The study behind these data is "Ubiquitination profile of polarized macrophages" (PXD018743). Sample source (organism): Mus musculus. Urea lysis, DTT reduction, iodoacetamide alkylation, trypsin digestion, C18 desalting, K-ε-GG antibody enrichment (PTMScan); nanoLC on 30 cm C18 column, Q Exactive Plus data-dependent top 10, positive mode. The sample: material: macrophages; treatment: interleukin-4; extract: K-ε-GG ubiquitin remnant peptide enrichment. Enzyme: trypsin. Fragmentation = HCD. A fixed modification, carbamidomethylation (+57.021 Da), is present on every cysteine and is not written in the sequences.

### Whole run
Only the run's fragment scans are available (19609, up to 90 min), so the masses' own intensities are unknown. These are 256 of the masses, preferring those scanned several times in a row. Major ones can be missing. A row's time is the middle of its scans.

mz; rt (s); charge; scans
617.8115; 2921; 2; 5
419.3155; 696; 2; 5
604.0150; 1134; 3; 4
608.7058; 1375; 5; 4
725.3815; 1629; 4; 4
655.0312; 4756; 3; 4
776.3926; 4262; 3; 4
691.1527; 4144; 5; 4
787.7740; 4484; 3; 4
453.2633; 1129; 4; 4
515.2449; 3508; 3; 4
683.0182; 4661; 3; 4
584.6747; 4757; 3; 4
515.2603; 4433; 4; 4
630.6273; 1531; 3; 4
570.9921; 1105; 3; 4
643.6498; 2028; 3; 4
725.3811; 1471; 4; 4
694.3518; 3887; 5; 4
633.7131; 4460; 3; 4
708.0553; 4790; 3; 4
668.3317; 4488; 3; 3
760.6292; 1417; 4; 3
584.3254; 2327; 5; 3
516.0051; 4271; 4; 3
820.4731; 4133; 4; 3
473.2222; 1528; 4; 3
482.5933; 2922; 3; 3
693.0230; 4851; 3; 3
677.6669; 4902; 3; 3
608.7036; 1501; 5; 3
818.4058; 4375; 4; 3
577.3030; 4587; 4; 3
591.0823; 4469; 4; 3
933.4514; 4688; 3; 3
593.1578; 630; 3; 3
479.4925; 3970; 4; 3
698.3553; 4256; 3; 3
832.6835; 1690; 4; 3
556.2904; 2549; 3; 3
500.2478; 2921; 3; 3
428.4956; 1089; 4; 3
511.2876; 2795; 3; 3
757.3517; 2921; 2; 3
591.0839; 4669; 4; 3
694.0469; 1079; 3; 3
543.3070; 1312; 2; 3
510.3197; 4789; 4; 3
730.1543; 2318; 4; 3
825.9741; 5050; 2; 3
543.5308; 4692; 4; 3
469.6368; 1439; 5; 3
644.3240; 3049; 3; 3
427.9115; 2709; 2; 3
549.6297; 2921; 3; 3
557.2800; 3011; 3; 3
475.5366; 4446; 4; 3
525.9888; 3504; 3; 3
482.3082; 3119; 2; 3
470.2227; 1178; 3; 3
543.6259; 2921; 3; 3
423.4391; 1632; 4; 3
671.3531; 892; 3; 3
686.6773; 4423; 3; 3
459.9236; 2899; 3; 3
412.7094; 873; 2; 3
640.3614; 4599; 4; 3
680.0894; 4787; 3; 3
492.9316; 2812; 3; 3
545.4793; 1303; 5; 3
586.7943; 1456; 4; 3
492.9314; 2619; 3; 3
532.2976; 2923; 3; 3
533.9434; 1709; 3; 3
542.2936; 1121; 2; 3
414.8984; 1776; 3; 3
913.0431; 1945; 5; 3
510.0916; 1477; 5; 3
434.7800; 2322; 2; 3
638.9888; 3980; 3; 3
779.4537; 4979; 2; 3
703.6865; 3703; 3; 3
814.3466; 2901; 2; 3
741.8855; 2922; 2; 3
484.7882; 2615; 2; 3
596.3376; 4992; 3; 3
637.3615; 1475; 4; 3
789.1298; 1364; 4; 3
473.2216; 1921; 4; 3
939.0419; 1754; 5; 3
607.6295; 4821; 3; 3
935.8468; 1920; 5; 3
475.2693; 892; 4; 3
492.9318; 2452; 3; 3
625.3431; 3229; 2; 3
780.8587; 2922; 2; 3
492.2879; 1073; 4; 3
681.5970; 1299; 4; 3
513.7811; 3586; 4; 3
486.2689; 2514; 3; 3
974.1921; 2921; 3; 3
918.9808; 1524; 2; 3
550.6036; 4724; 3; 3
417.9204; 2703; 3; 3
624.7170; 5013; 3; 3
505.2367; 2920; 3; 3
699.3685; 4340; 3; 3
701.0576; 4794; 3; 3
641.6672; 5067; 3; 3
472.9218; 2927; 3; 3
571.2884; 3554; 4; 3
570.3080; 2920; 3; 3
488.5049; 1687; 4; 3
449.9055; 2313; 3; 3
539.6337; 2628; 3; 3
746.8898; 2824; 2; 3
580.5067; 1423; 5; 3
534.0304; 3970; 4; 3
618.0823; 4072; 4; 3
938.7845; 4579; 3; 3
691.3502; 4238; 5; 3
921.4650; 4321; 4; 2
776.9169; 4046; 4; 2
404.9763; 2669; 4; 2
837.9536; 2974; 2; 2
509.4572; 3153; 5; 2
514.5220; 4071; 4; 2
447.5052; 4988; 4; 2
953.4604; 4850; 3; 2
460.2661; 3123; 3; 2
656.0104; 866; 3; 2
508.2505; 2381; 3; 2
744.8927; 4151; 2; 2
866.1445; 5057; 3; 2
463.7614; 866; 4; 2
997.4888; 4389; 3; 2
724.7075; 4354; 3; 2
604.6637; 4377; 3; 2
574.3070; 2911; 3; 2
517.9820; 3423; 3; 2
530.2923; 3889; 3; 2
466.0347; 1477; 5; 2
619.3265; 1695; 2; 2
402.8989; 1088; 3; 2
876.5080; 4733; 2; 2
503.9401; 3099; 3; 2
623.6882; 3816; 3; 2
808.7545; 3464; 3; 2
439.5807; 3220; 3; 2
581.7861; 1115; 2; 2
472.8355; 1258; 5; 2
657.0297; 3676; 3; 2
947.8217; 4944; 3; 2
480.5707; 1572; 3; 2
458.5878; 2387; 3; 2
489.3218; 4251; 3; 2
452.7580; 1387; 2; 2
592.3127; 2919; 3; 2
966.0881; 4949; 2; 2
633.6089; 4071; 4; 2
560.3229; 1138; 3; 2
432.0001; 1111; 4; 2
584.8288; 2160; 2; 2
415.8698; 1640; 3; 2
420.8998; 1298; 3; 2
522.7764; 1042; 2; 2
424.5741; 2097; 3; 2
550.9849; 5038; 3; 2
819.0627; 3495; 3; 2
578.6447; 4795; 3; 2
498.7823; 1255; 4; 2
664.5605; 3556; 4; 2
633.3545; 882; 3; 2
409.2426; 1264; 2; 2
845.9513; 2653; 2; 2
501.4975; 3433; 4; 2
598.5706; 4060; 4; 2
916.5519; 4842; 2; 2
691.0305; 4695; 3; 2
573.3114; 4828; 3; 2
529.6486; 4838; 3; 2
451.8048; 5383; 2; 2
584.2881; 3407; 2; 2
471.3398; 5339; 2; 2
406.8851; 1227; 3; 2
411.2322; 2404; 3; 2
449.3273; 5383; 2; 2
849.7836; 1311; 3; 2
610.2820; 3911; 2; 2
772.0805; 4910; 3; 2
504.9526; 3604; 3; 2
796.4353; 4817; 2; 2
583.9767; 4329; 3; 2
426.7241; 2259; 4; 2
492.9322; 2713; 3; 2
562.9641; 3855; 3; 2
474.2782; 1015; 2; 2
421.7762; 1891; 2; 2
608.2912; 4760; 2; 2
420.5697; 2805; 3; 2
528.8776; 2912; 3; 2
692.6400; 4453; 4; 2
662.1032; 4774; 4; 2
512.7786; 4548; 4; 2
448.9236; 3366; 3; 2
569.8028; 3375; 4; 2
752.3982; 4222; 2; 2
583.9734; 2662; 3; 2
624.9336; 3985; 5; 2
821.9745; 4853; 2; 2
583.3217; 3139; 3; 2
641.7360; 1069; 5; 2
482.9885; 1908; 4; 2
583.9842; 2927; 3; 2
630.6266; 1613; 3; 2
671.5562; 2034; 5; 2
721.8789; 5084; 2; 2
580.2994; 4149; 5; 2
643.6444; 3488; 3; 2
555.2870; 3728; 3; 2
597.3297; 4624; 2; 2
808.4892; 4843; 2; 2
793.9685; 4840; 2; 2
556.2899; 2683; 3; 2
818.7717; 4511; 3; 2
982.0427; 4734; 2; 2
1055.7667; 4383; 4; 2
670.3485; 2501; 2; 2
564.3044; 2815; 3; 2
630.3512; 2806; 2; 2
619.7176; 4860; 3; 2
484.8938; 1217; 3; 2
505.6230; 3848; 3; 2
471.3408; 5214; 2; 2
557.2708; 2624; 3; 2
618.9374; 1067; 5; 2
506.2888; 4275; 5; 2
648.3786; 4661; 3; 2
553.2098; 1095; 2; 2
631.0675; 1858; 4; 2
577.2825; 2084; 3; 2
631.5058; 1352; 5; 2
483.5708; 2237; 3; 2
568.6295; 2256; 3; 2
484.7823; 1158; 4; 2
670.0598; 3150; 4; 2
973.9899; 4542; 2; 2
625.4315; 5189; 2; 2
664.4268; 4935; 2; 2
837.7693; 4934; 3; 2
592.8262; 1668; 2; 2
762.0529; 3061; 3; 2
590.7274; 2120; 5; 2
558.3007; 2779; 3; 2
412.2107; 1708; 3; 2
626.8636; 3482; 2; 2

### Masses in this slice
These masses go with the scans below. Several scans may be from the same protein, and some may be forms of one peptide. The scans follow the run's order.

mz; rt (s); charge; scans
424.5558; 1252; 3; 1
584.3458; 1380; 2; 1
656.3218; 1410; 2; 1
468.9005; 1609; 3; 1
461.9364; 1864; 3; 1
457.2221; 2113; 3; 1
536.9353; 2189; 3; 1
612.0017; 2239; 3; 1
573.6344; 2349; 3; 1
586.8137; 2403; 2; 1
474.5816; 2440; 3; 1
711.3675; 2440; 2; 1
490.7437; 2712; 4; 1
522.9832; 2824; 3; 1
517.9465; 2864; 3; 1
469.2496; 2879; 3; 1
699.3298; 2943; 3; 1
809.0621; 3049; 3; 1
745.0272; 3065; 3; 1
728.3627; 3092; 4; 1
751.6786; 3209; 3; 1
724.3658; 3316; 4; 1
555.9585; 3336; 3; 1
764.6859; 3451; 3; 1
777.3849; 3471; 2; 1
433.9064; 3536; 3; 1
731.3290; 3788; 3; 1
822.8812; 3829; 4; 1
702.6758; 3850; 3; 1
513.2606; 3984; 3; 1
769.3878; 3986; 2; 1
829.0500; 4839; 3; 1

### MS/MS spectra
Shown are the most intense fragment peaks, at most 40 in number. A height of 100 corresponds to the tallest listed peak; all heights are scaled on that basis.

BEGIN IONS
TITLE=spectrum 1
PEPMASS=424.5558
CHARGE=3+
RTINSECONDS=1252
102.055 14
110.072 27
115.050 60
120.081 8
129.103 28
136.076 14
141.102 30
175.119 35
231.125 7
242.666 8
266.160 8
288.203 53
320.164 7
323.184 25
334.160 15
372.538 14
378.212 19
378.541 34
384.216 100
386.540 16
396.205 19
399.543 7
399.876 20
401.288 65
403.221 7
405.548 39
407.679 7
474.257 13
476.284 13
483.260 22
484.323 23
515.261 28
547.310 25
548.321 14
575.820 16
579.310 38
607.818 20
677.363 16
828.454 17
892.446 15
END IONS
Peptide matches:
#1 K(gg)HSQEM(ox)ILR (very strong)
Fragment ions: 102.06 immonium E; 110.07 immonium H; 175.12 y1+; 288.20 y2+; 401.29 y3+; 403.22 y6++; 483.26 y8-CH4SO++; 484.32 y4-CH4SO+; 515.26 y8++; 548.32 y4+; 677.36 y5+; 828.45 y7-CH4SO+; 892.45 y7+

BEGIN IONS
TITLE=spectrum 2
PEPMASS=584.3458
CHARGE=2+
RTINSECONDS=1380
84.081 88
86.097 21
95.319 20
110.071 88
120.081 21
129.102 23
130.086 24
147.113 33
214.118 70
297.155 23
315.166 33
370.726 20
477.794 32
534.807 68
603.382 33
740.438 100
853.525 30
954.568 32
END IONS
Peptide matches:
#1 VNTLHTK(gg)LK (very strong)
Fragment ions: 84.08 immonium K-NH3; 86.10 immonium L/I; 110.07 immonium H; 129.10 y1-H2O+; 130.09 y1-NH3+; 147.11 y1+; 214.12 b2+; 297.16 b3-H2O+; 315.17 b3+; 370.73 y5++; 477.79 y7++; 534.81 y8++; 603.38 y4+; 740.44 y5+; 853.53 y6+; 954.57 y7+

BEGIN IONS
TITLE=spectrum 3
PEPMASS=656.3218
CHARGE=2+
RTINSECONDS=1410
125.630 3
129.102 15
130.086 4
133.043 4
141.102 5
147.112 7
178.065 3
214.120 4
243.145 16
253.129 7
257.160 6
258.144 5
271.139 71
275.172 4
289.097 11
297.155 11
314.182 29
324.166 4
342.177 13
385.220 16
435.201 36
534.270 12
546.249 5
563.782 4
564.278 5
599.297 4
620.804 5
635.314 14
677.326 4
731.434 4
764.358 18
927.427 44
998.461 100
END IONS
Peptide matches:
#1 AK(gg)AYETVCQK (very strong)
Fragment ions: 129.10 y1-H2O+; 130.09 y1-NH3+; 133.04 immonium C(cam); 147.11 y1+; 257.16 y2-H2O+; 258.14 y2-NH3+; 275.17 y2+; 289.10 internal-CQ; 297.16 b2-NH3+; 314.18 b2+; 385.22 b3+; 435.20 y3+; 534.27 y4+; 620.80 y9++; 635.31 y5+; 677.33 b5+; 764.36 y6+; 927.43 y7+; 998.46 y8+

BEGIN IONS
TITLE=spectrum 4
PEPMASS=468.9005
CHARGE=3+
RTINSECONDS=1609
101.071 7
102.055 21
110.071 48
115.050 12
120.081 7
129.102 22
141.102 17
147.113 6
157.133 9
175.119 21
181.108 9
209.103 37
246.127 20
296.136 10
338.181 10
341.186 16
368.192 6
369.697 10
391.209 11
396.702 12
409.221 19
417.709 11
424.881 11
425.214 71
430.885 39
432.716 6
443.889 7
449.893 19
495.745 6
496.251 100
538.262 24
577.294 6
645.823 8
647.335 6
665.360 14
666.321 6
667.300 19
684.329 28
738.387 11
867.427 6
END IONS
Peptide matches:
#1 HASLEEK(gg)ASYR (very strong)
Fragment ions: 102.06 immonium E; 110.07 immonium H; 175.12 y1+; 181.11 a2+; 209.10 b2+; 296.14 b3+; 338.18 y2+; 369.70 y5++; 391.21 b4-H2O+; 409.22 b4+; 425.21 y3+; 496.25 y4+; 538.26 b5+; 667.30 b6+; 738.39 y5+; 867.43 y6+

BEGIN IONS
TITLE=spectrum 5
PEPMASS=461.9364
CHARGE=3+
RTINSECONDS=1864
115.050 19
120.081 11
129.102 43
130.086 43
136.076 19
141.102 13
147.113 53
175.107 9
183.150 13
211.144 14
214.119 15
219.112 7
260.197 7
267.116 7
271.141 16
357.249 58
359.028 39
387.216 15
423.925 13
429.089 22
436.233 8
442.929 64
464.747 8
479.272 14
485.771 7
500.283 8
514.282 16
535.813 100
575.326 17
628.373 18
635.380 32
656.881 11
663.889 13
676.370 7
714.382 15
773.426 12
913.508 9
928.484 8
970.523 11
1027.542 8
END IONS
Peptide matches:
#1 AK(gg)LRDETVPLK (very strong)
Fragment ions: 129.10 y1-H2O+; 130.09 y1-NH3+; 147.11 y1+; 260.20 y2+; 357.25 y3+; 464.75 b7++; 479.27 y8++; 514.28 b8++; 535.81 y9++; 656.88 y10++; 928.48 b7+

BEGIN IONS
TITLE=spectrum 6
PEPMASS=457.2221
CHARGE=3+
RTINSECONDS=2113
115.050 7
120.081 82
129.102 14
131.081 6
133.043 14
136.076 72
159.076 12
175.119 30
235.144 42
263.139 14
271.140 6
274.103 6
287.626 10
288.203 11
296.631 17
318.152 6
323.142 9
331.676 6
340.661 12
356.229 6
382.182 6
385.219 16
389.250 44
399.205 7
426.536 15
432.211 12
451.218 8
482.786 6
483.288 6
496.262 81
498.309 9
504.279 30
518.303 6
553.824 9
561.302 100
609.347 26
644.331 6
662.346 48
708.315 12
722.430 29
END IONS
Peptide matches:
#1 CK(gg)SAFTGDTLR (very strong)
Fragment ions: 120.08 immonium F; 131.08 internal-SA-CO; 133.04 a1+; 159.08 internal-SA; 175.12 y1+; 274.10 internal-TGD; 288.20 y2+; 331.68 y6++; 389.25 y3+; 432.21 y8-NH3++; 451.22 precursor-H2O+++; 504.28 y4+; 561.30 y5+; 644.33 y6-H2O+; 662.35 y6+; 708.32 b5+

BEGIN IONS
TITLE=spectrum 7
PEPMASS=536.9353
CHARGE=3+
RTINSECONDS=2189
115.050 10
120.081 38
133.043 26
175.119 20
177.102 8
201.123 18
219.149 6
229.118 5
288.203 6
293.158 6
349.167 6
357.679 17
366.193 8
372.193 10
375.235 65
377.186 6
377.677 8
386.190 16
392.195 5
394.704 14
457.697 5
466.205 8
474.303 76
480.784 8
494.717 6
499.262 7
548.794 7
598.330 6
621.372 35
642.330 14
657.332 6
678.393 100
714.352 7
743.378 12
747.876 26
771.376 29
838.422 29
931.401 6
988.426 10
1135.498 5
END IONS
Peptide matches:
#1 K(gg)RENECGFVSLR (very strong)
Fragment ions: 120.08 immonium F; 133.04 immonium C(cam); 175.12 y1+; 201.12 internal-SL; 288.20 y2+; 375.24 y3+; 377.19 b5-H2O++; 377.68 b5-NH3++; 386.19 b5++; 457.70 b6-NH3++; 466.21 b6++; 474.30 y4+; 494.72 b7++; 621.37 y5+; 642.33 b4+; 678.39 y6+; 743.38 a5+; 771.38 b5+; 838.42 y7+; 931.40 b6+; 988.43 b7+; 1135.50 b8+

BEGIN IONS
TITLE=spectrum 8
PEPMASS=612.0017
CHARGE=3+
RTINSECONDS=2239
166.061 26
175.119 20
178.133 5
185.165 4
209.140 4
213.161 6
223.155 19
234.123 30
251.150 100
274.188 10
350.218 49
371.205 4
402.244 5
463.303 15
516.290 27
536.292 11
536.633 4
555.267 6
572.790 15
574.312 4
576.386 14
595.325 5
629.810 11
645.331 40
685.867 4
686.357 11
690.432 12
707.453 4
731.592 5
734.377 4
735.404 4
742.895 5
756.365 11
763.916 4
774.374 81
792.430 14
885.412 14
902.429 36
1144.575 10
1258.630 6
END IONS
Peptide matches:
#1 LHVLLNK(gg)QEENQVR (very strong)
Fragment ions: 175.12 y1+; 185.17 internal-VL-CO; 213.16 internal-VL; 223.16 a2+; 251.15 b2+; 274.19 y2+; 350.22 b3+; 371.21 internal-K(gg)Q; 402.24 y3+; 463.30 b4+; 516.29 y4+; 572.79 y8++; 574.31 y13+++; 576.39 b5+; 629.81 y9++; 645.33 y5+; 686.36 y10++; 690.43 b6+; 734.38 y11-NH3++; 742.90 y11++; 756.37 y6-H2O+; 774.37 y6+; 792.43 y12++; 885.41 y7-NH3+; 902.43 y7+; 1144.58 y8+

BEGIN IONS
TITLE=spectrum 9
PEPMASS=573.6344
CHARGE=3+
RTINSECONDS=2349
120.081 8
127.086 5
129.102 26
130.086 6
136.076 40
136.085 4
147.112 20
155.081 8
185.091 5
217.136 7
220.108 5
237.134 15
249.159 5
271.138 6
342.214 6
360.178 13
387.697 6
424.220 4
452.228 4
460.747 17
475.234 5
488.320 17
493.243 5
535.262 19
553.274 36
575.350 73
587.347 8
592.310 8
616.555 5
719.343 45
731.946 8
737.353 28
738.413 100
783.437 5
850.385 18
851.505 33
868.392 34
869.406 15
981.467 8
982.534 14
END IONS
Peptide matches:
#1 VHGGTTPSMIYSK(gg)VK (very strong)
Fragment ions: 129.10 y1-H2O+; 130.09 y1-NH3+; 136.08 immonium Y; 147.11 y1+; 185.09 internal-PS; 237.13 b2+; 342.21 internal-K(gg)V; 360.18 b8-H2O++; 452.23 b5+; 488.32 y3+; 493.24 internal-YSK(gg); 535.26 b6-H2O+; 553.27 b6+; 575.35 y4+; 592.31 internal-YSK(gg)V; 719.34 b8-H2O+; 737.35 b8+; 738.41 y5+; 850.39 b9-H2O+; 851.51 y6+; 868.39 b9+; 981.47 b10+; 982.53 y7+

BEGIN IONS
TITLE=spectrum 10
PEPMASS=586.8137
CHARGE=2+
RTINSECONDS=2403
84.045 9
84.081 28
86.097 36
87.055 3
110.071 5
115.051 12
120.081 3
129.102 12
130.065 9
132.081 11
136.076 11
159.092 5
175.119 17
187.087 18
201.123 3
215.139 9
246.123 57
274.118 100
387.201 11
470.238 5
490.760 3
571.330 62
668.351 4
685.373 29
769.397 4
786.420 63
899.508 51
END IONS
Peptide matches:
#1 SWLTNPGK(gg)R (very strong)
Fragment ions: 86.10 immonium L/I; 87.06 immonium N; 159.09 immonium W; 175.12 y1+; 215.14 internal-LT; 246.12 a2+; 274.12 b2+; 387.20 b3+; 470.24 b4-H2O+; 571.33 y4+; 668.35 y5-NH3+; 685.37 y5+; 769.40 y6-NH3+; 786.42 y6+; 899.51 y7+

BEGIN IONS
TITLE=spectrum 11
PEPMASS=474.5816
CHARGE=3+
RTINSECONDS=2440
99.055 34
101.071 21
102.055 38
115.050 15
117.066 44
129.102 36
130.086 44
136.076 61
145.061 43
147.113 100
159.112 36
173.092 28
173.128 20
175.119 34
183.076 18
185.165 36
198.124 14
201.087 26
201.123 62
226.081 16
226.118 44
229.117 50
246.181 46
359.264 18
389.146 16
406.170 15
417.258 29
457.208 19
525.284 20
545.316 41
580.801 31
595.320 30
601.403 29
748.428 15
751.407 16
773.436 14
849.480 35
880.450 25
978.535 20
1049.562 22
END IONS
Peptide matches:
#1 GSVEAETM(ox)K(gg)LVK (very strong)
Fragment ions: 102.06 immonium E; 117.07 a2+; 129.10 y1-H2O+; 130.09 y1-NH3+; 145.06 b2+; 147.11 y1+; 173.09 internal-EA-CO; 183.08 internal-EA-H2O; 201.09 internal-EA; 201.12 internal-VE-CO; 226.12 b3-H2O+; 229.12 internal-VE; 246.18 y2+; 359.26 y3+; 525.28 y8++; 580.80 y9-H2O++; 601.40 y4+; 748.43 y5+; 849.48 y6+; 978.54 y7+; 1049.56 y8+

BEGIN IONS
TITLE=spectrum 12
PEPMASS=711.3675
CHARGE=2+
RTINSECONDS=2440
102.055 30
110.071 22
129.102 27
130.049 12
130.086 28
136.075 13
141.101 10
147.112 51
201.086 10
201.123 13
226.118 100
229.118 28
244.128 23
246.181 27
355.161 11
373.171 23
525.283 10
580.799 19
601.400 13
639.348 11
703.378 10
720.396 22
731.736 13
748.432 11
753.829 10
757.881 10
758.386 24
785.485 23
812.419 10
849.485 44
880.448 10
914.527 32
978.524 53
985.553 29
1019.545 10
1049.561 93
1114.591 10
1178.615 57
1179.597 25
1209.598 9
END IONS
The same neutral mass as scan 11, at another charge and at about the same time. Recurring here: that scan's y1+, y2+, y4+, y5+, y6+, y7+, y8+ and y8++.
Peptide matches:
#1 GSVEAETM(ox)K(gg)LVK (very strong)
Fragment ions: 102.06 immonium E; 129.10 y1-H2O+; 130.09 y1-NH3+; 147.11 y1+; 201.09 internal-EA; 201.12 internal-VE-CO; 226.12 b3-H2O+; 229.12 internal-VE; 244.13 b3+; 246.18 y2+; 355.16 b4-H2O+; 373.17 b4+; 525.28 y8++; 580.80 y9-H2O++; 601.40 y4+; 639.35 y10++; 748.43 y5+; 785.49 y6-CH4SO+; 849.49 y6+; 914.53 y7-CH4SO+; 978.52 y7+; 1049.56 y8+; 1178.62 y9+

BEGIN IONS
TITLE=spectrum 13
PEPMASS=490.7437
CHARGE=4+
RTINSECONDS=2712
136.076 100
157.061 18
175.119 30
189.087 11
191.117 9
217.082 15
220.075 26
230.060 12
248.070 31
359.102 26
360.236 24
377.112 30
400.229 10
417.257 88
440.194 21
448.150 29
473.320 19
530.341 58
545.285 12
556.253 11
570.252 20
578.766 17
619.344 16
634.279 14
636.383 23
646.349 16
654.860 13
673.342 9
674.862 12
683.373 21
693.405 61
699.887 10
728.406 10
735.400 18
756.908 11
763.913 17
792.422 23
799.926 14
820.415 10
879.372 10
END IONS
Peptide matches:
#1 CSEAFQRPYQYLK(gg)R (very strong)
Fragment ions: 136.08 immonium Y; 175.12 y1+; 189.09 internal-SE-CO; 217.08 internal-SE; 220.08 a2+; 230.06 b2-H2O+; 248.07 b2+; 359.10 b3-H2O+; 377.11 b3+; 400.23 y2-NH3+; 417.26 y2+; 440.19 b7++; 448.15 b4+; 530.34 y3+; 545.29 internal-QRPY; 570.25 b9++; 619.34 y8++; 634.28 b10++; 674.86 y9-NH3++; 683.37 y9++; 693.41 y4+; 756.91 y10++; 792.42 y11++; 879.37 b7+

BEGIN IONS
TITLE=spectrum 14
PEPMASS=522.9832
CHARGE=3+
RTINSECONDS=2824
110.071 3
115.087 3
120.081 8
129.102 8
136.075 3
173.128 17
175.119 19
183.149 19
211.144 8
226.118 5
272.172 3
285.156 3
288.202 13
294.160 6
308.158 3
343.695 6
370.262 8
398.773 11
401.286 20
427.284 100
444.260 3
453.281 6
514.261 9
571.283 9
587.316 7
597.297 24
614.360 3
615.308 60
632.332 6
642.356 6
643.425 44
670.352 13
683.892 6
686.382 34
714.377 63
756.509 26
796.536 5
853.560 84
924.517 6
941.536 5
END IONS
Peptide matches:
#1 LRDETVPLK(gg)IIR (very strong)
Fragment ions: 175.12 y1+; 183.15 internal-PL-CO; 211.14 internal-PL; 288.20 y2+; 308.16 b5++; 401.29 y3+; 427.28 y6++; 453.28 internal-PLK(gg); 514.26 b4+; 587.32 a5+; 597.30 b5-H2O+; 615.31 b5+; 643.43 y4+; 686.38 a6+; 714.38 b6+; 756.51 y5+; 853.56 y6+; 924.52 b8+

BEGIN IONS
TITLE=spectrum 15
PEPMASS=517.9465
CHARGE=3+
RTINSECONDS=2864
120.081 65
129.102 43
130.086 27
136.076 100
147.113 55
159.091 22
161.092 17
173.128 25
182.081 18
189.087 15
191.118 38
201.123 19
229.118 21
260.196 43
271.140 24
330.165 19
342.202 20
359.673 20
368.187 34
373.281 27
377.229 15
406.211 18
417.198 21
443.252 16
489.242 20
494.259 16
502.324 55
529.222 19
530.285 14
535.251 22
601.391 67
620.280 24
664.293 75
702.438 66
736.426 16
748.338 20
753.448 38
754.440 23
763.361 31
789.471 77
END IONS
Peptide matches:
#1 YK(gg)EEVSTVELIK (very strong)
Fragment ions: 129.10 y1-H2O+; 130.09 y1-NH3+; 136.08 immonium Y; 147.11 y1+; 161.09 internal-ST-CO; 173.13 internal-TV-CO; 189.09 internal-ST; 201.12 internal-TV; 229.12 internal-EV; 260.20 y2+; 330.17 internal-TVE; 342.20 internal-VEL; 373.28 y3+; 406.21 b2+; 417.20 internal-EVST; 443.25 internal-TVEL; 502.32 y4+; 535.25 b3+; 601.39 y5+; 664.29 b4+; 702.44 y6+; 763.36 b5+; 789.47 y7+

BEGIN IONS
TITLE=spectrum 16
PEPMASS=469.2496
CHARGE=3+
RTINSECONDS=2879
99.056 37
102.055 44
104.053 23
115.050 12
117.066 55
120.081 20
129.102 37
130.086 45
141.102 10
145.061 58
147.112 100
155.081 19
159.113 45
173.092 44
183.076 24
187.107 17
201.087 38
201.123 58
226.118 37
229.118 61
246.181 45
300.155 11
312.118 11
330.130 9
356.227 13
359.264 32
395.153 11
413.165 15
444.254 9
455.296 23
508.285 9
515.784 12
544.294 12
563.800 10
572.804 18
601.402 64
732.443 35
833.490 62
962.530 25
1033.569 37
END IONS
Relative to scan 12, the neutral mass is about 15.99 Da lighter. Recurring here: scan 12's y1+, y2+ and y4+. Moved by the same mass: scan 12's y5+ to 732.44, y6+ to 833.49, y7+ to 962.53, y8+ to 1033.57.
Peptide matches:
#1 GSVEAETMK(gg)LVK (very strong)
Fragment ions: 102.06 immonium E; 104.05 immonium M; 117.07 a2+; 129.10 y1-H2O+; 130.09 y1-NH3+; 145.06 b2+; 147.11 y1+; 159.11 internal-SV-CO; 173.09 internal-EA-CO; 183.08 internal-EA-H2O; 187.11 internal-SV; 201.09 internal-EA; 201.12 internal-VE-CO; 226.12 b3-H2O+; 229.12 internal-VE; 246.18 y2+; 300.16 internal-VEA; 312.12 internal-EAE-H2O; 330.13 internal-EAE; 356.23 internal-K(gg)L; 359.26 y3+; 455.30 internal-K(gg)LV; 508.29 y8-H2O++; 572.80 y9-H2O++; 601.40 y4+; 732.44 y5+; 833.49 y6+; 962.53 y7+; 1033.57 y8+

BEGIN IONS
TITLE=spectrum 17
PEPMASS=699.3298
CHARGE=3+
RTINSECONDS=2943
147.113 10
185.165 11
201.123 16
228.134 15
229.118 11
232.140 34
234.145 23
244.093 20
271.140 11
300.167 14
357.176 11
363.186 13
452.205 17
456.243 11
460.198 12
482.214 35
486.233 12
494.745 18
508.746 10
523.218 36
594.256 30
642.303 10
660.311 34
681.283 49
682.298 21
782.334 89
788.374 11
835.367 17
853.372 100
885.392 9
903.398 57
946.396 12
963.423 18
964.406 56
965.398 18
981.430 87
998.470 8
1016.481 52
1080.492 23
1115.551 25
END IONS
Peptide matches:
#1 GK(gg)CTVQDLVQATSACESK (very strong)
Fragment ions: 147.11 y1+; 201.12 internal-TV; 228.13 internal-VQ; 229.12 internal-DL; 234.15 y2+; 244.09 internal-QD; 300.17 b2+; 357.18 internal-QDL; 363.19 y3+; 452.21 b7++; 456.24 internal-VQDL; 460.20 b3+; 482.21 y9-H2O++; 508.75 b8++; 523.22 y4+; 594.26 y5+; 642.30 b5-H2O+; 660.31 b5+; 681.28 y6+; 782.33 y7+; 788.37 b6+; 835.37 y8-H2O+; 853.37 y8+; 885.39 b7-H2O+; 903.40 b7+; 963.42 y9-H2O+; 964.41 y9-NH3+; 981.43 y9+; 998.47 b8-H2O+; 1016.48 b8+; 1080.49 y10+; 1115.55 b9+

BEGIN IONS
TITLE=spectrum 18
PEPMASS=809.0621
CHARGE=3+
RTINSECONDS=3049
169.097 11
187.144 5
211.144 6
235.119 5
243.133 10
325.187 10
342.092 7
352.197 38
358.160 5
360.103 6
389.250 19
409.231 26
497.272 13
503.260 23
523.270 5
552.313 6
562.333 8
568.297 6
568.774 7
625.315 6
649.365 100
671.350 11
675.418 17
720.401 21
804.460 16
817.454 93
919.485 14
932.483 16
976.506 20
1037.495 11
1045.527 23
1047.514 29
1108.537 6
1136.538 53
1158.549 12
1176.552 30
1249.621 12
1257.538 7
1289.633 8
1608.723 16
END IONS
Peptide matches:
#1 TLHPLLEDGCIEDDPAPYK(gg)K (very strong)
Fragment ions: 169.10 internal-PA; 187.14 a2+; 211.14 internal-PL; 235.12 internal-HP; 243.13 internal-LE; 325.19 y4++; 342.09 internal-EDD-H2O; 352.20 b3+; 358.16 internal-LED; 360.10 internal-EDD; 389.25 y2+; 409.23 y6++; 503.26 internal-PYK(gg); 552.31 y3+; 562.33 b5+; 568.30 internal-PLLED; 568.77 b10++; 625.32 b11++; 649.37 y4+; 671.35 internal-PAPYK(gg); 675.42 b6+; 720.40 y5+; 804.46 b7+; 817.45 y6+; 919.49 b8+; 932.48 y7+; 976.51 b9+; 1037.50 y17++; 1047.51 y8+; 1108.54 a10+; 1136.54 b10+; 1158.55 y9-H2O+; 1176.55 y9+; 1249.62 b11+; 1289.63 y10+; 1608.72 b14+

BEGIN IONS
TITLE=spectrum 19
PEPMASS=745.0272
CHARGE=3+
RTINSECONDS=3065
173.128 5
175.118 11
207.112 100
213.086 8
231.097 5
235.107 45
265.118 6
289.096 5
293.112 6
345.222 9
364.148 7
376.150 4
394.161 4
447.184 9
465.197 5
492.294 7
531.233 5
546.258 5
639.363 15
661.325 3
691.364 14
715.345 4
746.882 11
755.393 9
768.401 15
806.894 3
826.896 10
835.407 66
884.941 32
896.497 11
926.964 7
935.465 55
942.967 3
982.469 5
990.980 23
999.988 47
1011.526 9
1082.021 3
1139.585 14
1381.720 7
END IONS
Peptide matches:
#1 AYETVCQK(gg)QDKEFFGLR (very strong)
Fragment ions: 175.12 y1+; 207.11 a2+; 213.09 internal-ET-H2O; 231.10 internal-ET; 235.11 b2+; 265.12 internal-YE-CO; 289.10 internal-CQ; 293.11 internal-YE; 345.22 y3+; 364.15 b3+; 376.15 internal-YET-H2O; 394.16 internal-YET; 447.18 b4-H2O+; 465.20 b4+; 492.29 y4+; 531.23 internal-CQK(gg); 546.26 b5-H2O+; 639.36 y5+; 691.36 y10++; 746.88 y11-NH3++; 755.39 y11++; 768.40 y6+; 826.90 y12-NH3++; 835.41 y12++; 884.94 y13++; 896.50 y7+; 935.47 y14++; 990.98 y15-H2O++; 999.99 y15++; 1011.53 y8+; 1139.59 y9+; 1381.72 y10+

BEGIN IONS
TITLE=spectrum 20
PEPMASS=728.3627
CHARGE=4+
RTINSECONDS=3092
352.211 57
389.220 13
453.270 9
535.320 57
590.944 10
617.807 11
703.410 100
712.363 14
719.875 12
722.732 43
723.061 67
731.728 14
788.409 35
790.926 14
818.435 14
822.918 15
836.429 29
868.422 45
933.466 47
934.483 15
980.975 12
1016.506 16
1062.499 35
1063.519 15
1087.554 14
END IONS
Peptide matches:
#1 M(ox)PLK(gg)TLHPLLEDGCIEDDPAPYKK (strong)
Fragment ions: 352.21 y6++; 453.27 internal-PLLE; 535.32 y4+; 703.41 y6+; 712.36 precursor-CH4SO++++; 788.41 b13++; 818.44 y7+; 868.42 b14++; 933.47 y8+; 934.48 b7-NH3+; 980.98 b16-NH3++; 1062.50 y9+

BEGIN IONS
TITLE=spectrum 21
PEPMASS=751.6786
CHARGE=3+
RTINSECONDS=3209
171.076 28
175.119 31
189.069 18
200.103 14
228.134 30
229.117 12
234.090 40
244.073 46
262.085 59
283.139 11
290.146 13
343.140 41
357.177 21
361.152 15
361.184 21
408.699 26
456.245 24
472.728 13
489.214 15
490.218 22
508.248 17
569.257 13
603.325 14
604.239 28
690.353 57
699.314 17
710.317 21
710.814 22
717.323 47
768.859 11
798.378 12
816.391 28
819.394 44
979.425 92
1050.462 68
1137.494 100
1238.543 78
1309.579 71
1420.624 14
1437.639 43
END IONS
Peptide matches:
#1 CTVQDLVQATSACESK(gg)ADR (very strong)
Fragment ions: 175.12 y1+; 200.10 internal-QA; 228.13 internal-VQ; 229.12 internal-DL; 234.09 a2+; 244.07 b2-H2O+; 262.09 b2+; 290.15 y2+; 343.14 b3-H2O+; 357.18 internal-QDL; 361.15 b3+; 361.18 y3+; 456.25 internal-VQDL; 489.21 b4+; 490.22 y7++; 603.33 y4+; 604.24 b5+; 690.35 y5+; 699.31 b6-H2O+; 710.32 y12-H2O++; 710.81 y12-NH3++; 717.32 b6+; 768.86 y13++; 798.38 b7-H2O+; 816.39 b7+; 819.39 y6+; 979.43 y7+; 1050.46 y8+; 1137.49 y9+; 1238.54 y10+; 1309.58 y11+; 1420.62 y12-NH3+; 1437.64 y12+

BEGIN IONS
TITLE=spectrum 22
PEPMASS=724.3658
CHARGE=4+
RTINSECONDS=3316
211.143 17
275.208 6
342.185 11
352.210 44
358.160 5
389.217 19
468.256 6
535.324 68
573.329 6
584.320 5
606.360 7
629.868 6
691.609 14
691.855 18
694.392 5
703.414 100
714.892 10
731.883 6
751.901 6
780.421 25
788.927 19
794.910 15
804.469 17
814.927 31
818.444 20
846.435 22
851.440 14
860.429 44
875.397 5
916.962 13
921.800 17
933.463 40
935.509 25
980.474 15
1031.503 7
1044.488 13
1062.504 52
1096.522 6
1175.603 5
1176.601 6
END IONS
Compared with scan 20, this peptide measures about 15.99 Da lighter. Shared peaks include that scan's y4+, y6+, y6++, y7+, y8+ and y9+. Moved by the same mass, divided by the ion's charge: that scan's b13++ to 780.42, b14++ to 860.43.
Peptide matches:
#1 MPLK(gg)TLHPLLEDGCIEDDPAPYKK (very strong)
Fragment ions: 211.14 internal-PL; 275.21 y2+; 342.19 b3+; 352.21 y6++; 358.16 internal-LED; 389.22 internal-PYK; 468.26 b7++; 535.32 y4+; 573.33 b9++; 584.32 b4+; 606.36 y5+; 629.87 b10++; 691.61 y23++++; 691.86 y23++++ isotope; 694.39 b11++; 703.41 y6+; 751.90 b12++; 780.42 b13++; 804.47 internal-PLK(gg)TLH; 818.44 y7+; 851.44 b14-H2O++; 860.43 b14++; 875.40 y15++; 916.96 b15++; 921.80 y23+++; 933.46 y8+; 935.51 b7+; 980.47 y17++; 1044.49 y9-H2O+; 1062.50 y9+; 1096.52 b18++; 1175.60 y10+; 1176.60 y10+ isotope

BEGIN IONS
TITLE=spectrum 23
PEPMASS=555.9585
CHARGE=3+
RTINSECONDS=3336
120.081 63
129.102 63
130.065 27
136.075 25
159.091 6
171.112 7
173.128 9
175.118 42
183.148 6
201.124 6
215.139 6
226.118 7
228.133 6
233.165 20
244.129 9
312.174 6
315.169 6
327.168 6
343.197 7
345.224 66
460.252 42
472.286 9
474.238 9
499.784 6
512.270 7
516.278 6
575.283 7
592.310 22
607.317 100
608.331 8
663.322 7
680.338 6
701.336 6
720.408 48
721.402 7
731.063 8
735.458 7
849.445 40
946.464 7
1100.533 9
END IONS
Peptide matches:
#1 KDVMTK(gg)ELFDGLR (very strong)
Fragment ions: 120.08 immonium F; 171.11 internal-GL; 175.12 y1+; 226.12 b2-H2O+; 244.13 b2+; 343.20 b3+; 345.22 y3+; 460.25 y4+; 474.24 b4+; 575.28 b5+; 607.32 y5+; 720.41 y6+; 849.45 y7+; 946.46 b7+

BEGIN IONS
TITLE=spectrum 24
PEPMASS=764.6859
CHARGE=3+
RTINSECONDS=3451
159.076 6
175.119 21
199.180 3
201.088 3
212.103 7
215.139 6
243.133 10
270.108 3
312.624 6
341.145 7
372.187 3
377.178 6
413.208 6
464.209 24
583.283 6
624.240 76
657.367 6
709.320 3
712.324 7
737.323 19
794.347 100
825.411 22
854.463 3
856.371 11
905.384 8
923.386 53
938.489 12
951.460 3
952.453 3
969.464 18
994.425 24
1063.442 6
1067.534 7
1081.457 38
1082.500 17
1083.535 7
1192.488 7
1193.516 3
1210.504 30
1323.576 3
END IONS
Peptide matches:
#1 GSPNEK(gg)ELIESAEGICSSDR (very strong)
Fragment ions: 159.08 internal-SA; 175.12 y1+; 201.09 internal-AE; 212.10 internal-PN; 215.14 internal-EL-CO; 243.13 internal-EL; 312.62 y5++; 341.15 internal-PNE; 372.19 internal-EK(gg); 377.18 y3+; 464.21 y4+; 583.28 internal-PNEK(gg); 624.24 y5+; 709.32 b6-H2O+; 712.32 internal-PNEK(gg)E; 737.32 y6+; 794.35 y7+; 825.41 internal-PNEK(gg)EL; 856.37 b7+; 905.38 y8-H2O+; 923.39 y8+; 951.46 b8-H2O+; 969.46 b8+; 994.43 y9+; 1063.44 y10-H2O+; 1081.46 y10+; 1192.49 y11-H2O+; 1210.50 y11+; 1323.58 y12+

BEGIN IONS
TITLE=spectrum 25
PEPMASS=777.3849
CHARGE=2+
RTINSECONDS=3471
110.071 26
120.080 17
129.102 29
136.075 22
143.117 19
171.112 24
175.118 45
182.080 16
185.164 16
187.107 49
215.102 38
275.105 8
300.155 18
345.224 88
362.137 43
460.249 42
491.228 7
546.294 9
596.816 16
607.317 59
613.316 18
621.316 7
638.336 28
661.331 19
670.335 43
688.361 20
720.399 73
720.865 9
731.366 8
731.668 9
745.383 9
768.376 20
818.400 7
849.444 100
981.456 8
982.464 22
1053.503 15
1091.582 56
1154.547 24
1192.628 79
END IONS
Compared with scan 23, the neutral mass is about 112.10 Da lighter. The peaks in common include that scan's y1+, y3+, y4+, y5+, y6+ and y7+. Moved by the same mass: that scan's b4+ to 362.14 (b3+ here).
Peptide matches:
#1 DVM(ox)TK(gg)ELFDGLR (very strong)
Fragment ions: 120.08 immonium F; 143.12 internal-GL-CO; 171.11 internal-GL; 175.12 y1+; 187.11 a2+; 215.10 b2+; 345.22 y3+; 362.14 b3+; 460.25 y4+; 491.23 internal-M(ox)TK(gg); 546.29 y8++; 596.82 y9++; 607.32 y5+; 638.34 y10-CH4SO++; 661.33 y10-H2O++; 670.34 y10++; 720.40 y6+; 745.38 precursor-CH4SO++; 768.38 precursor-H2O++; 849.44 y7+; 1091.58 y8+; 1192.63 y9+

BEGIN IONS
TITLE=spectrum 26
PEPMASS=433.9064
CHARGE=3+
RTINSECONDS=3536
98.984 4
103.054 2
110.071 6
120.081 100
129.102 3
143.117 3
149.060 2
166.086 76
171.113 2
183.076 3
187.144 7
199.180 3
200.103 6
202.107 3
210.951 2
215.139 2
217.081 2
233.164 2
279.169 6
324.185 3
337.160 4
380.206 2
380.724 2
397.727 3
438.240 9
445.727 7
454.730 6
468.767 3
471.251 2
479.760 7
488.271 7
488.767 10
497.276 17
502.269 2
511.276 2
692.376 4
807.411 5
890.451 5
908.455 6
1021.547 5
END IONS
Peptide matches:
#1 AQHK(gg)LDTILF (very strong)
Fragment ions: 110.07 immonium H; 120.08 immonium F; 166.09 y1+; 183.08 b2-NH3+; 187.14 internal-TI-CO; 200.10 b2+; 215.14 internal-TI; 217.08 internal-DT; 279.17 y2+; 337.16 b3+; 380.21 internal-HK(gg); 445.73 b7-H2O++; 454.73 b7++; 502.27 b8-H2O++; 511.28 b8++; 692.38 b5+; 807.41 b6+; 890.45 b7-H2O+; 908.46 b7+; 1021.55 b8+

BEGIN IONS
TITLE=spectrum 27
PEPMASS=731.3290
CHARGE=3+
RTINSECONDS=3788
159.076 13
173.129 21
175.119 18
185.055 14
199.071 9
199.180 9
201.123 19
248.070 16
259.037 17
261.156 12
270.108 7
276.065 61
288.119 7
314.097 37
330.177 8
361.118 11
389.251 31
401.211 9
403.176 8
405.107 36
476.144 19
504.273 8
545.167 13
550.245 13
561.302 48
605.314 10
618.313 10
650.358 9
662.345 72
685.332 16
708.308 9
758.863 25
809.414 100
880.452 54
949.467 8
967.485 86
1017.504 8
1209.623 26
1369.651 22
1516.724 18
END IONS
Compared with scan 6, the neutral mass is about 822.32 Da heavier. The peaks in common include scan 6's y1+, y3+, y4+, y5+ and y6+.
Peptide matches:
#1 DCEASIFCK(gg)SAFTGDTLR (very strong)
Fragment ions: 159.08 internal-AS; 173.13 internal-SI-CO; 175.12 y1+; 201.12 internal-SI; 248.07 a2+; 270.11 internal-EAS-H2O; 276.07 b2+; 288.12 internal-EAS; 330.18 internal-K(gg)S; 361.12 internal-CEA; 389.25 y3+; 401.21 internal-K(gg)SA; 403.18 internal-CK(gg); 405.11 b3+; 476.14 b4+; 504.27 y4+; 545.17 b5-H2O+; 550.25 internal-FCK(gg); 561.30 y5+; 605.31 y10++; 662.35 y6+; 685.33 y11++; 758.86 y12++; 809.41 y7+; 880.45 y8+; 949.47 y9-H2O+; 967.49 y9+; 1209.62 y10+; 1369.65 y11+; 1516.72 y12+

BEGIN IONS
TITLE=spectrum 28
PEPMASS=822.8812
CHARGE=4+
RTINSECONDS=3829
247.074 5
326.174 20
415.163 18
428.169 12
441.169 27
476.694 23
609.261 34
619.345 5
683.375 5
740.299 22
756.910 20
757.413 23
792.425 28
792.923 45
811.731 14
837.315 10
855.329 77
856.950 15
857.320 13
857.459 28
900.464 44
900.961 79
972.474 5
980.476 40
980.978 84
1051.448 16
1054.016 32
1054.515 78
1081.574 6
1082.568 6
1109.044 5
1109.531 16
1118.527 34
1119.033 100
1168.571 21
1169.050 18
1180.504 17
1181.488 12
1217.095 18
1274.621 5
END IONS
Peptide matches:
#1 SHTDPAMDPVEFCSEAFQRPYQYLK(gg)R at M+2 (very strong)
Fragment ions: 247.07 internal-MD; 415.16 internal-DPAM; 428.17 b8++; 441.17 b4+; 476.69 b9++; 609.26 b6+; 619.35 y8++; 683.38 y9++; 740.30 b7+; 756.91 y10++; 757.41 y10++ isotope; 792.43 y11++; 792.92 y11++ isotope; 837.32 b8-H2O+; 855.33 b8+; 856.95 y12++; 857.46 y12++ isotope; 900.46 y13++; 900.96 y13++ isotope; 980.48 y14++; 980.98 y14++ isotope; 1051.45 b10+; 1054.02 y15++; 1054.52 y15++ isotope; 1081.57 y7+; 1082.57 y7+ isotope; 1109.53 y16-H2O++; 1118.53 y16++; 1119.03 y16++ isotope; 1180.50 b11+

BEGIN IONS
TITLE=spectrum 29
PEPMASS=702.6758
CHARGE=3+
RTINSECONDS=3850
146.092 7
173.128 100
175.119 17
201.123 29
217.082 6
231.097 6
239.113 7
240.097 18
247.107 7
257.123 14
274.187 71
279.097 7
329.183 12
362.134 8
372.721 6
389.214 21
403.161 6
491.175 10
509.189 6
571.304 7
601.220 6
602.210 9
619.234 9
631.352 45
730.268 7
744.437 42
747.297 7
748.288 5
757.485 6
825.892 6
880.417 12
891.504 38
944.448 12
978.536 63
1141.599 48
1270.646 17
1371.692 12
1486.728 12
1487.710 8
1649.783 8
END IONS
Peptide matches:
#1 SLQQYDTEYSFLK(gg)DVR (very strong)
Fragment ions: 173.13 a2+; 175.12 y1+; 201.12 b2+; 217.08 internal-DT; 231.10 internal-TE; 257.12 internal-QQ; 274.19 y2+; 279.10 internal-YD; 329.18 b3+; 372.72 y5++; 389.21 y3+; 509.19 internal-YDTE; 571.30 y8++; 631.35 y4+; 744.44 y5+; 880.42 y13-H2O++; 891.50 y6+; 944.45 y14-H2O++; 978.54 y7+; 1141.60 y8+; 1270.65 y9+; 1371.69 y10+; 1486.73 y11+; 1649.78 y12+

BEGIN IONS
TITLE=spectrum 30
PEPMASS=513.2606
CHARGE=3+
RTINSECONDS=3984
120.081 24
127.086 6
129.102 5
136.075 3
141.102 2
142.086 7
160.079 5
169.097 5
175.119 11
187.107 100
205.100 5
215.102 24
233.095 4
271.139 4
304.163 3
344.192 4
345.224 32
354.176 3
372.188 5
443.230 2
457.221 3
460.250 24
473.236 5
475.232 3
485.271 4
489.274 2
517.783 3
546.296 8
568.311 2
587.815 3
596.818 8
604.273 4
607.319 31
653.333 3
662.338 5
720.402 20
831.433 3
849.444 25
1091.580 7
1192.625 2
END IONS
Relative to scan 25, the neutral mass is about 16.00 Da lighter. The peaks in common include that scan's y4+, y5+, y6+, y7+, y8+, y8++, y9+ and y9++. Shifted by that mass, divided by the ion's charge: that scan's y10++ to 662.34.
Peptide matches:
#1 DVMTK(gg)ELFDGLR (very strong)
Fragment ions: 120.08 immonium F; 175.12 y1+; 187.11 a2+; 205.10 internal-MT-CO; 215.10 b2+; 233.10 internal-MT; 304.16 y5++; 344.19 internal-TK(gg); 345.22 y3+; 354.18 internal-K(gg)E-H2O; 372.19 internal-K(gg)E; 457.22 b7-H2O++; 460.25 y4+; 473.24 internal-TK(gg)E; 475.23 internal-MTK(gg); 485.27 internal-K(gg)EL; 546.30 y8++; 587.82 y9-H2O++; 596.82 y9++; 604.27 internal-MTK(gg)E; 607.32 y5+; 653.33 y10-H2O++; 662.34 y10++; 720.40 y6+; 831.43 y7-H2O+; 849.44 y7+; 1091.58 y8+; 1192.63 y9+

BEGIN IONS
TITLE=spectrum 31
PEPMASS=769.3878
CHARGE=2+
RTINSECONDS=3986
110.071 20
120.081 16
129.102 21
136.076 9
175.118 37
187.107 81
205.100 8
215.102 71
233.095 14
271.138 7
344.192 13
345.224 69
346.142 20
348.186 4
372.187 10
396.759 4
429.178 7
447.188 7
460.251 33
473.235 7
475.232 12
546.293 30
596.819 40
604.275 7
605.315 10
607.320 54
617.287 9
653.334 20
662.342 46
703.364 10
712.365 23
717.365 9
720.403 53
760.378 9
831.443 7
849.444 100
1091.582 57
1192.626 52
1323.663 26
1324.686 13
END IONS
Same neutral mass as scan 30, in a different charge state and at about the same time. Recurring here: that scan's y5+, y6+, y7+, y8+, y8++, y9+, y9++ and y10++.
Peptide matches:
#1 DVMTK(gg)ELFDGLR (very strong)
Fragment ions: 120.08 immonium F; 175.12 y1+; 187.11 a2+; 205.10 internal-MT-CO; 215.10 b2+; 233.10 internal-MT; 344.19 internal-TK(gg); 345.22 y3+; 346.14 b3+; 372.19 internal-K(gg)E; 429.18 b4-H2O+; 447.19 b4+; 460.25 y4+; 473.24 internal-TK(gg)E; 475.23 internal-MTK(gg); 546.29 y8++; 596.82 y9++; 604.28 internal-MTK(gg)E; 607.32 y5+; 653.33 y10-H2O++; 662.34 y10++; 720.40 y6+; 760.38 precursor-H2O++; 831.44 y7-H2O+; 849.44 y7+; 1091.58 y8+; 1192.63 y9+; 1323.66 y10+

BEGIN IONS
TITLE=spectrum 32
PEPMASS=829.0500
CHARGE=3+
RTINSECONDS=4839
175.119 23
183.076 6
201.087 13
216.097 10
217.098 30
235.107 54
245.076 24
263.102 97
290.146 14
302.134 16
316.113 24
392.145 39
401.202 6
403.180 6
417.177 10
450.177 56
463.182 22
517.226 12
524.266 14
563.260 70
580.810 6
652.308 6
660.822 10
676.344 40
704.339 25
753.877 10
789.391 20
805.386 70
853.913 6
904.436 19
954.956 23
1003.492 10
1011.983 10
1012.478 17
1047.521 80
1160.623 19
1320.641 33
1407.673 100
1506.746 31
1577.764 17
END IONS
Peptide matches:
#1 FDEANTTEAVSCIK(gg)EILCDR (very strong)
Fragment ions: 175.12 y1+; 183.08 internal-EA-H2O; 201.09 internal-EA; 216.10 internal-NT; 235.11 a2+; 245.08 internal-DE; 263.10 b2+; 290.15 y2+; 302.13 internal-TEA; 316.11 internal-DEA; 392.15 b3+; 401.20 internal-TEAV; 403.18 internal-TTEA; 450.18 y3+; 463.18 b4+; 524.27 y7++; 563.26 y4+; 580.81 y8++; 652.31 y9-NH3++; 660.82 y9++; 676.34 y5+; 704.34 y10++; 753.88 y11++; 789.39 y12++; 805.39 y6+; 853.91 y13++; 904.44 y14++; 954.96 y15++; 1011.98 y16++; 1012.48 y16++ isotope; 1047.52 y7+; 1320.64 y9+; 1407.67 y10+; 1506.75 y11+; 1577.76 y12+

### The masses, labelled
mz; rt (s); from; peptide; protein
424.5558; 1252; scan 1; K(gg)HSQEM(ox)ILR; Rnf213
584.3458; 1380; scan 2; VNTLHTK(gg)LK; Rnf213
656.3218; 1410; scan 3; AK(gg)AYETVCQK; Rnf213
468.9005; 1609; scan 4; HASLEEK(gg)ASYR; Rnf213
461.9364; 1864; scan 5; AK(gg)LRDETVPLK; Rnf213
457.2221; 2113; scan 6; CK(gg)SAFTGDTLR; Rnf213
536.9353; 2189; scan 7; K(gg)RENECGFVSLR; Rnf213
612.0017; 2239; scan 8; LHVLLNK(gg)QEENQVR; Rnf213
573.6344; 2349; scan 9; VHGGTTPSMIYSK(gg)VK; Rnf213
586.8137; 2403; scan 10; SWLTNPGK(gg)R; Rnf213
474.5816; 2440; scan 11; GSVEAETM(ox)K(gg)LVK; Rnf213
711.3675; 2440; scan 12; GSVEAETM(ox)K(gg)LVK; Rnf213
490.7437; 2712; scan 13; CSEAFQRPYQYLK(gg)R; Rnf213
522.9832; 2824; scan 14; LRDETVPLK(gg)IIR; Rnf213
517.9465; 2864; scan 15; YK(gg)EEVSTVELIK; Rnf213
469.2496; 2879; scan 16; GSVEAETMK(gg)LVK; Rnf213
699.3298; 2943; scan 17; GK(gg)CTVQDLVQATSACESK; Rnf213
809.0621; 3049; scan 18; TLHPLLEDGCIEDDPAPYK(gg)K; Rnf213
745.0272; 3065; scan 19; AYETVCQK(gg)QDKEFFGLR; Rnf213
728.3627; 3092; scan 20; M(ox)PLK(gg)TLHPLLEDGCIEDDPAPYKK; Rnf213
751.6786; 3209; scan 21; CTVQDLVQATSACESK(gg)ADR; Rnf213
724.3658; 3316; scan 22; MPLK(gg)TLHPLLEDGCIEDDPAPYKK; Rnf213
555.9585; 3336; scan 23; KDVMTK(gg)ELFDGLR; Rnf213
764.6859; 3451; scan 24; GSPNEK(gg)ELIESAEGICSSDR; Rnf213
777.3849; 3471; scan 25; DVM(ox)TK(gg)ELFDGLR; Rnf213
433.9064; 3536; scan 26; AQHK(gg)LDTILF; Rnf213
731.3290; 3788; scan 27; DCEASIFCK(gg)SAFTGDTLR; Rnf213
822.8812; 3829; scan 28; SHTDPAMDPVEFCSEAFQRPYQYLK(gg)R at M+2; Rnf213
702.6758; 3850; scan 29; SLQQYDTEYSFLK(gg)DVR; Rnf213
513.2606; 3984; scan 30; DVMTK(gg)ELFDGLR; Rnf213
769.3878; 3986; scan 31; DVMTK(gg)ELFDGLR; Rnf213
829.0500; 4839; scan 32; FDEANTTEAVSCIK(gg)EILCDR; Rnf213

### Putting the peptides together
- Scans 1, 2, 3, 4, 5, 6, 7, 8, 9, 10, 11, 12, 13, 14, 15, 16, 17, 18, 19, 20, 21, 22, 23, 24, 25, 26, 27, 28, 29, 30, 31 and 32: 27 peptides of E3 ubiquitin-protein ligase RNF213 (Rnf213, E9Q555). These scans cover residues 1696-1716, 1964-1986, 2109-2134, 2189-2206, 2304-2316, 2400-2426, 2437-2466, 2490-2498, 2589-2600, 2655-2665, 2816-2839, 2864-2883, 2897-2915, 2969-2980, 3307-3331 and 3531-3544 of its 5148 residues.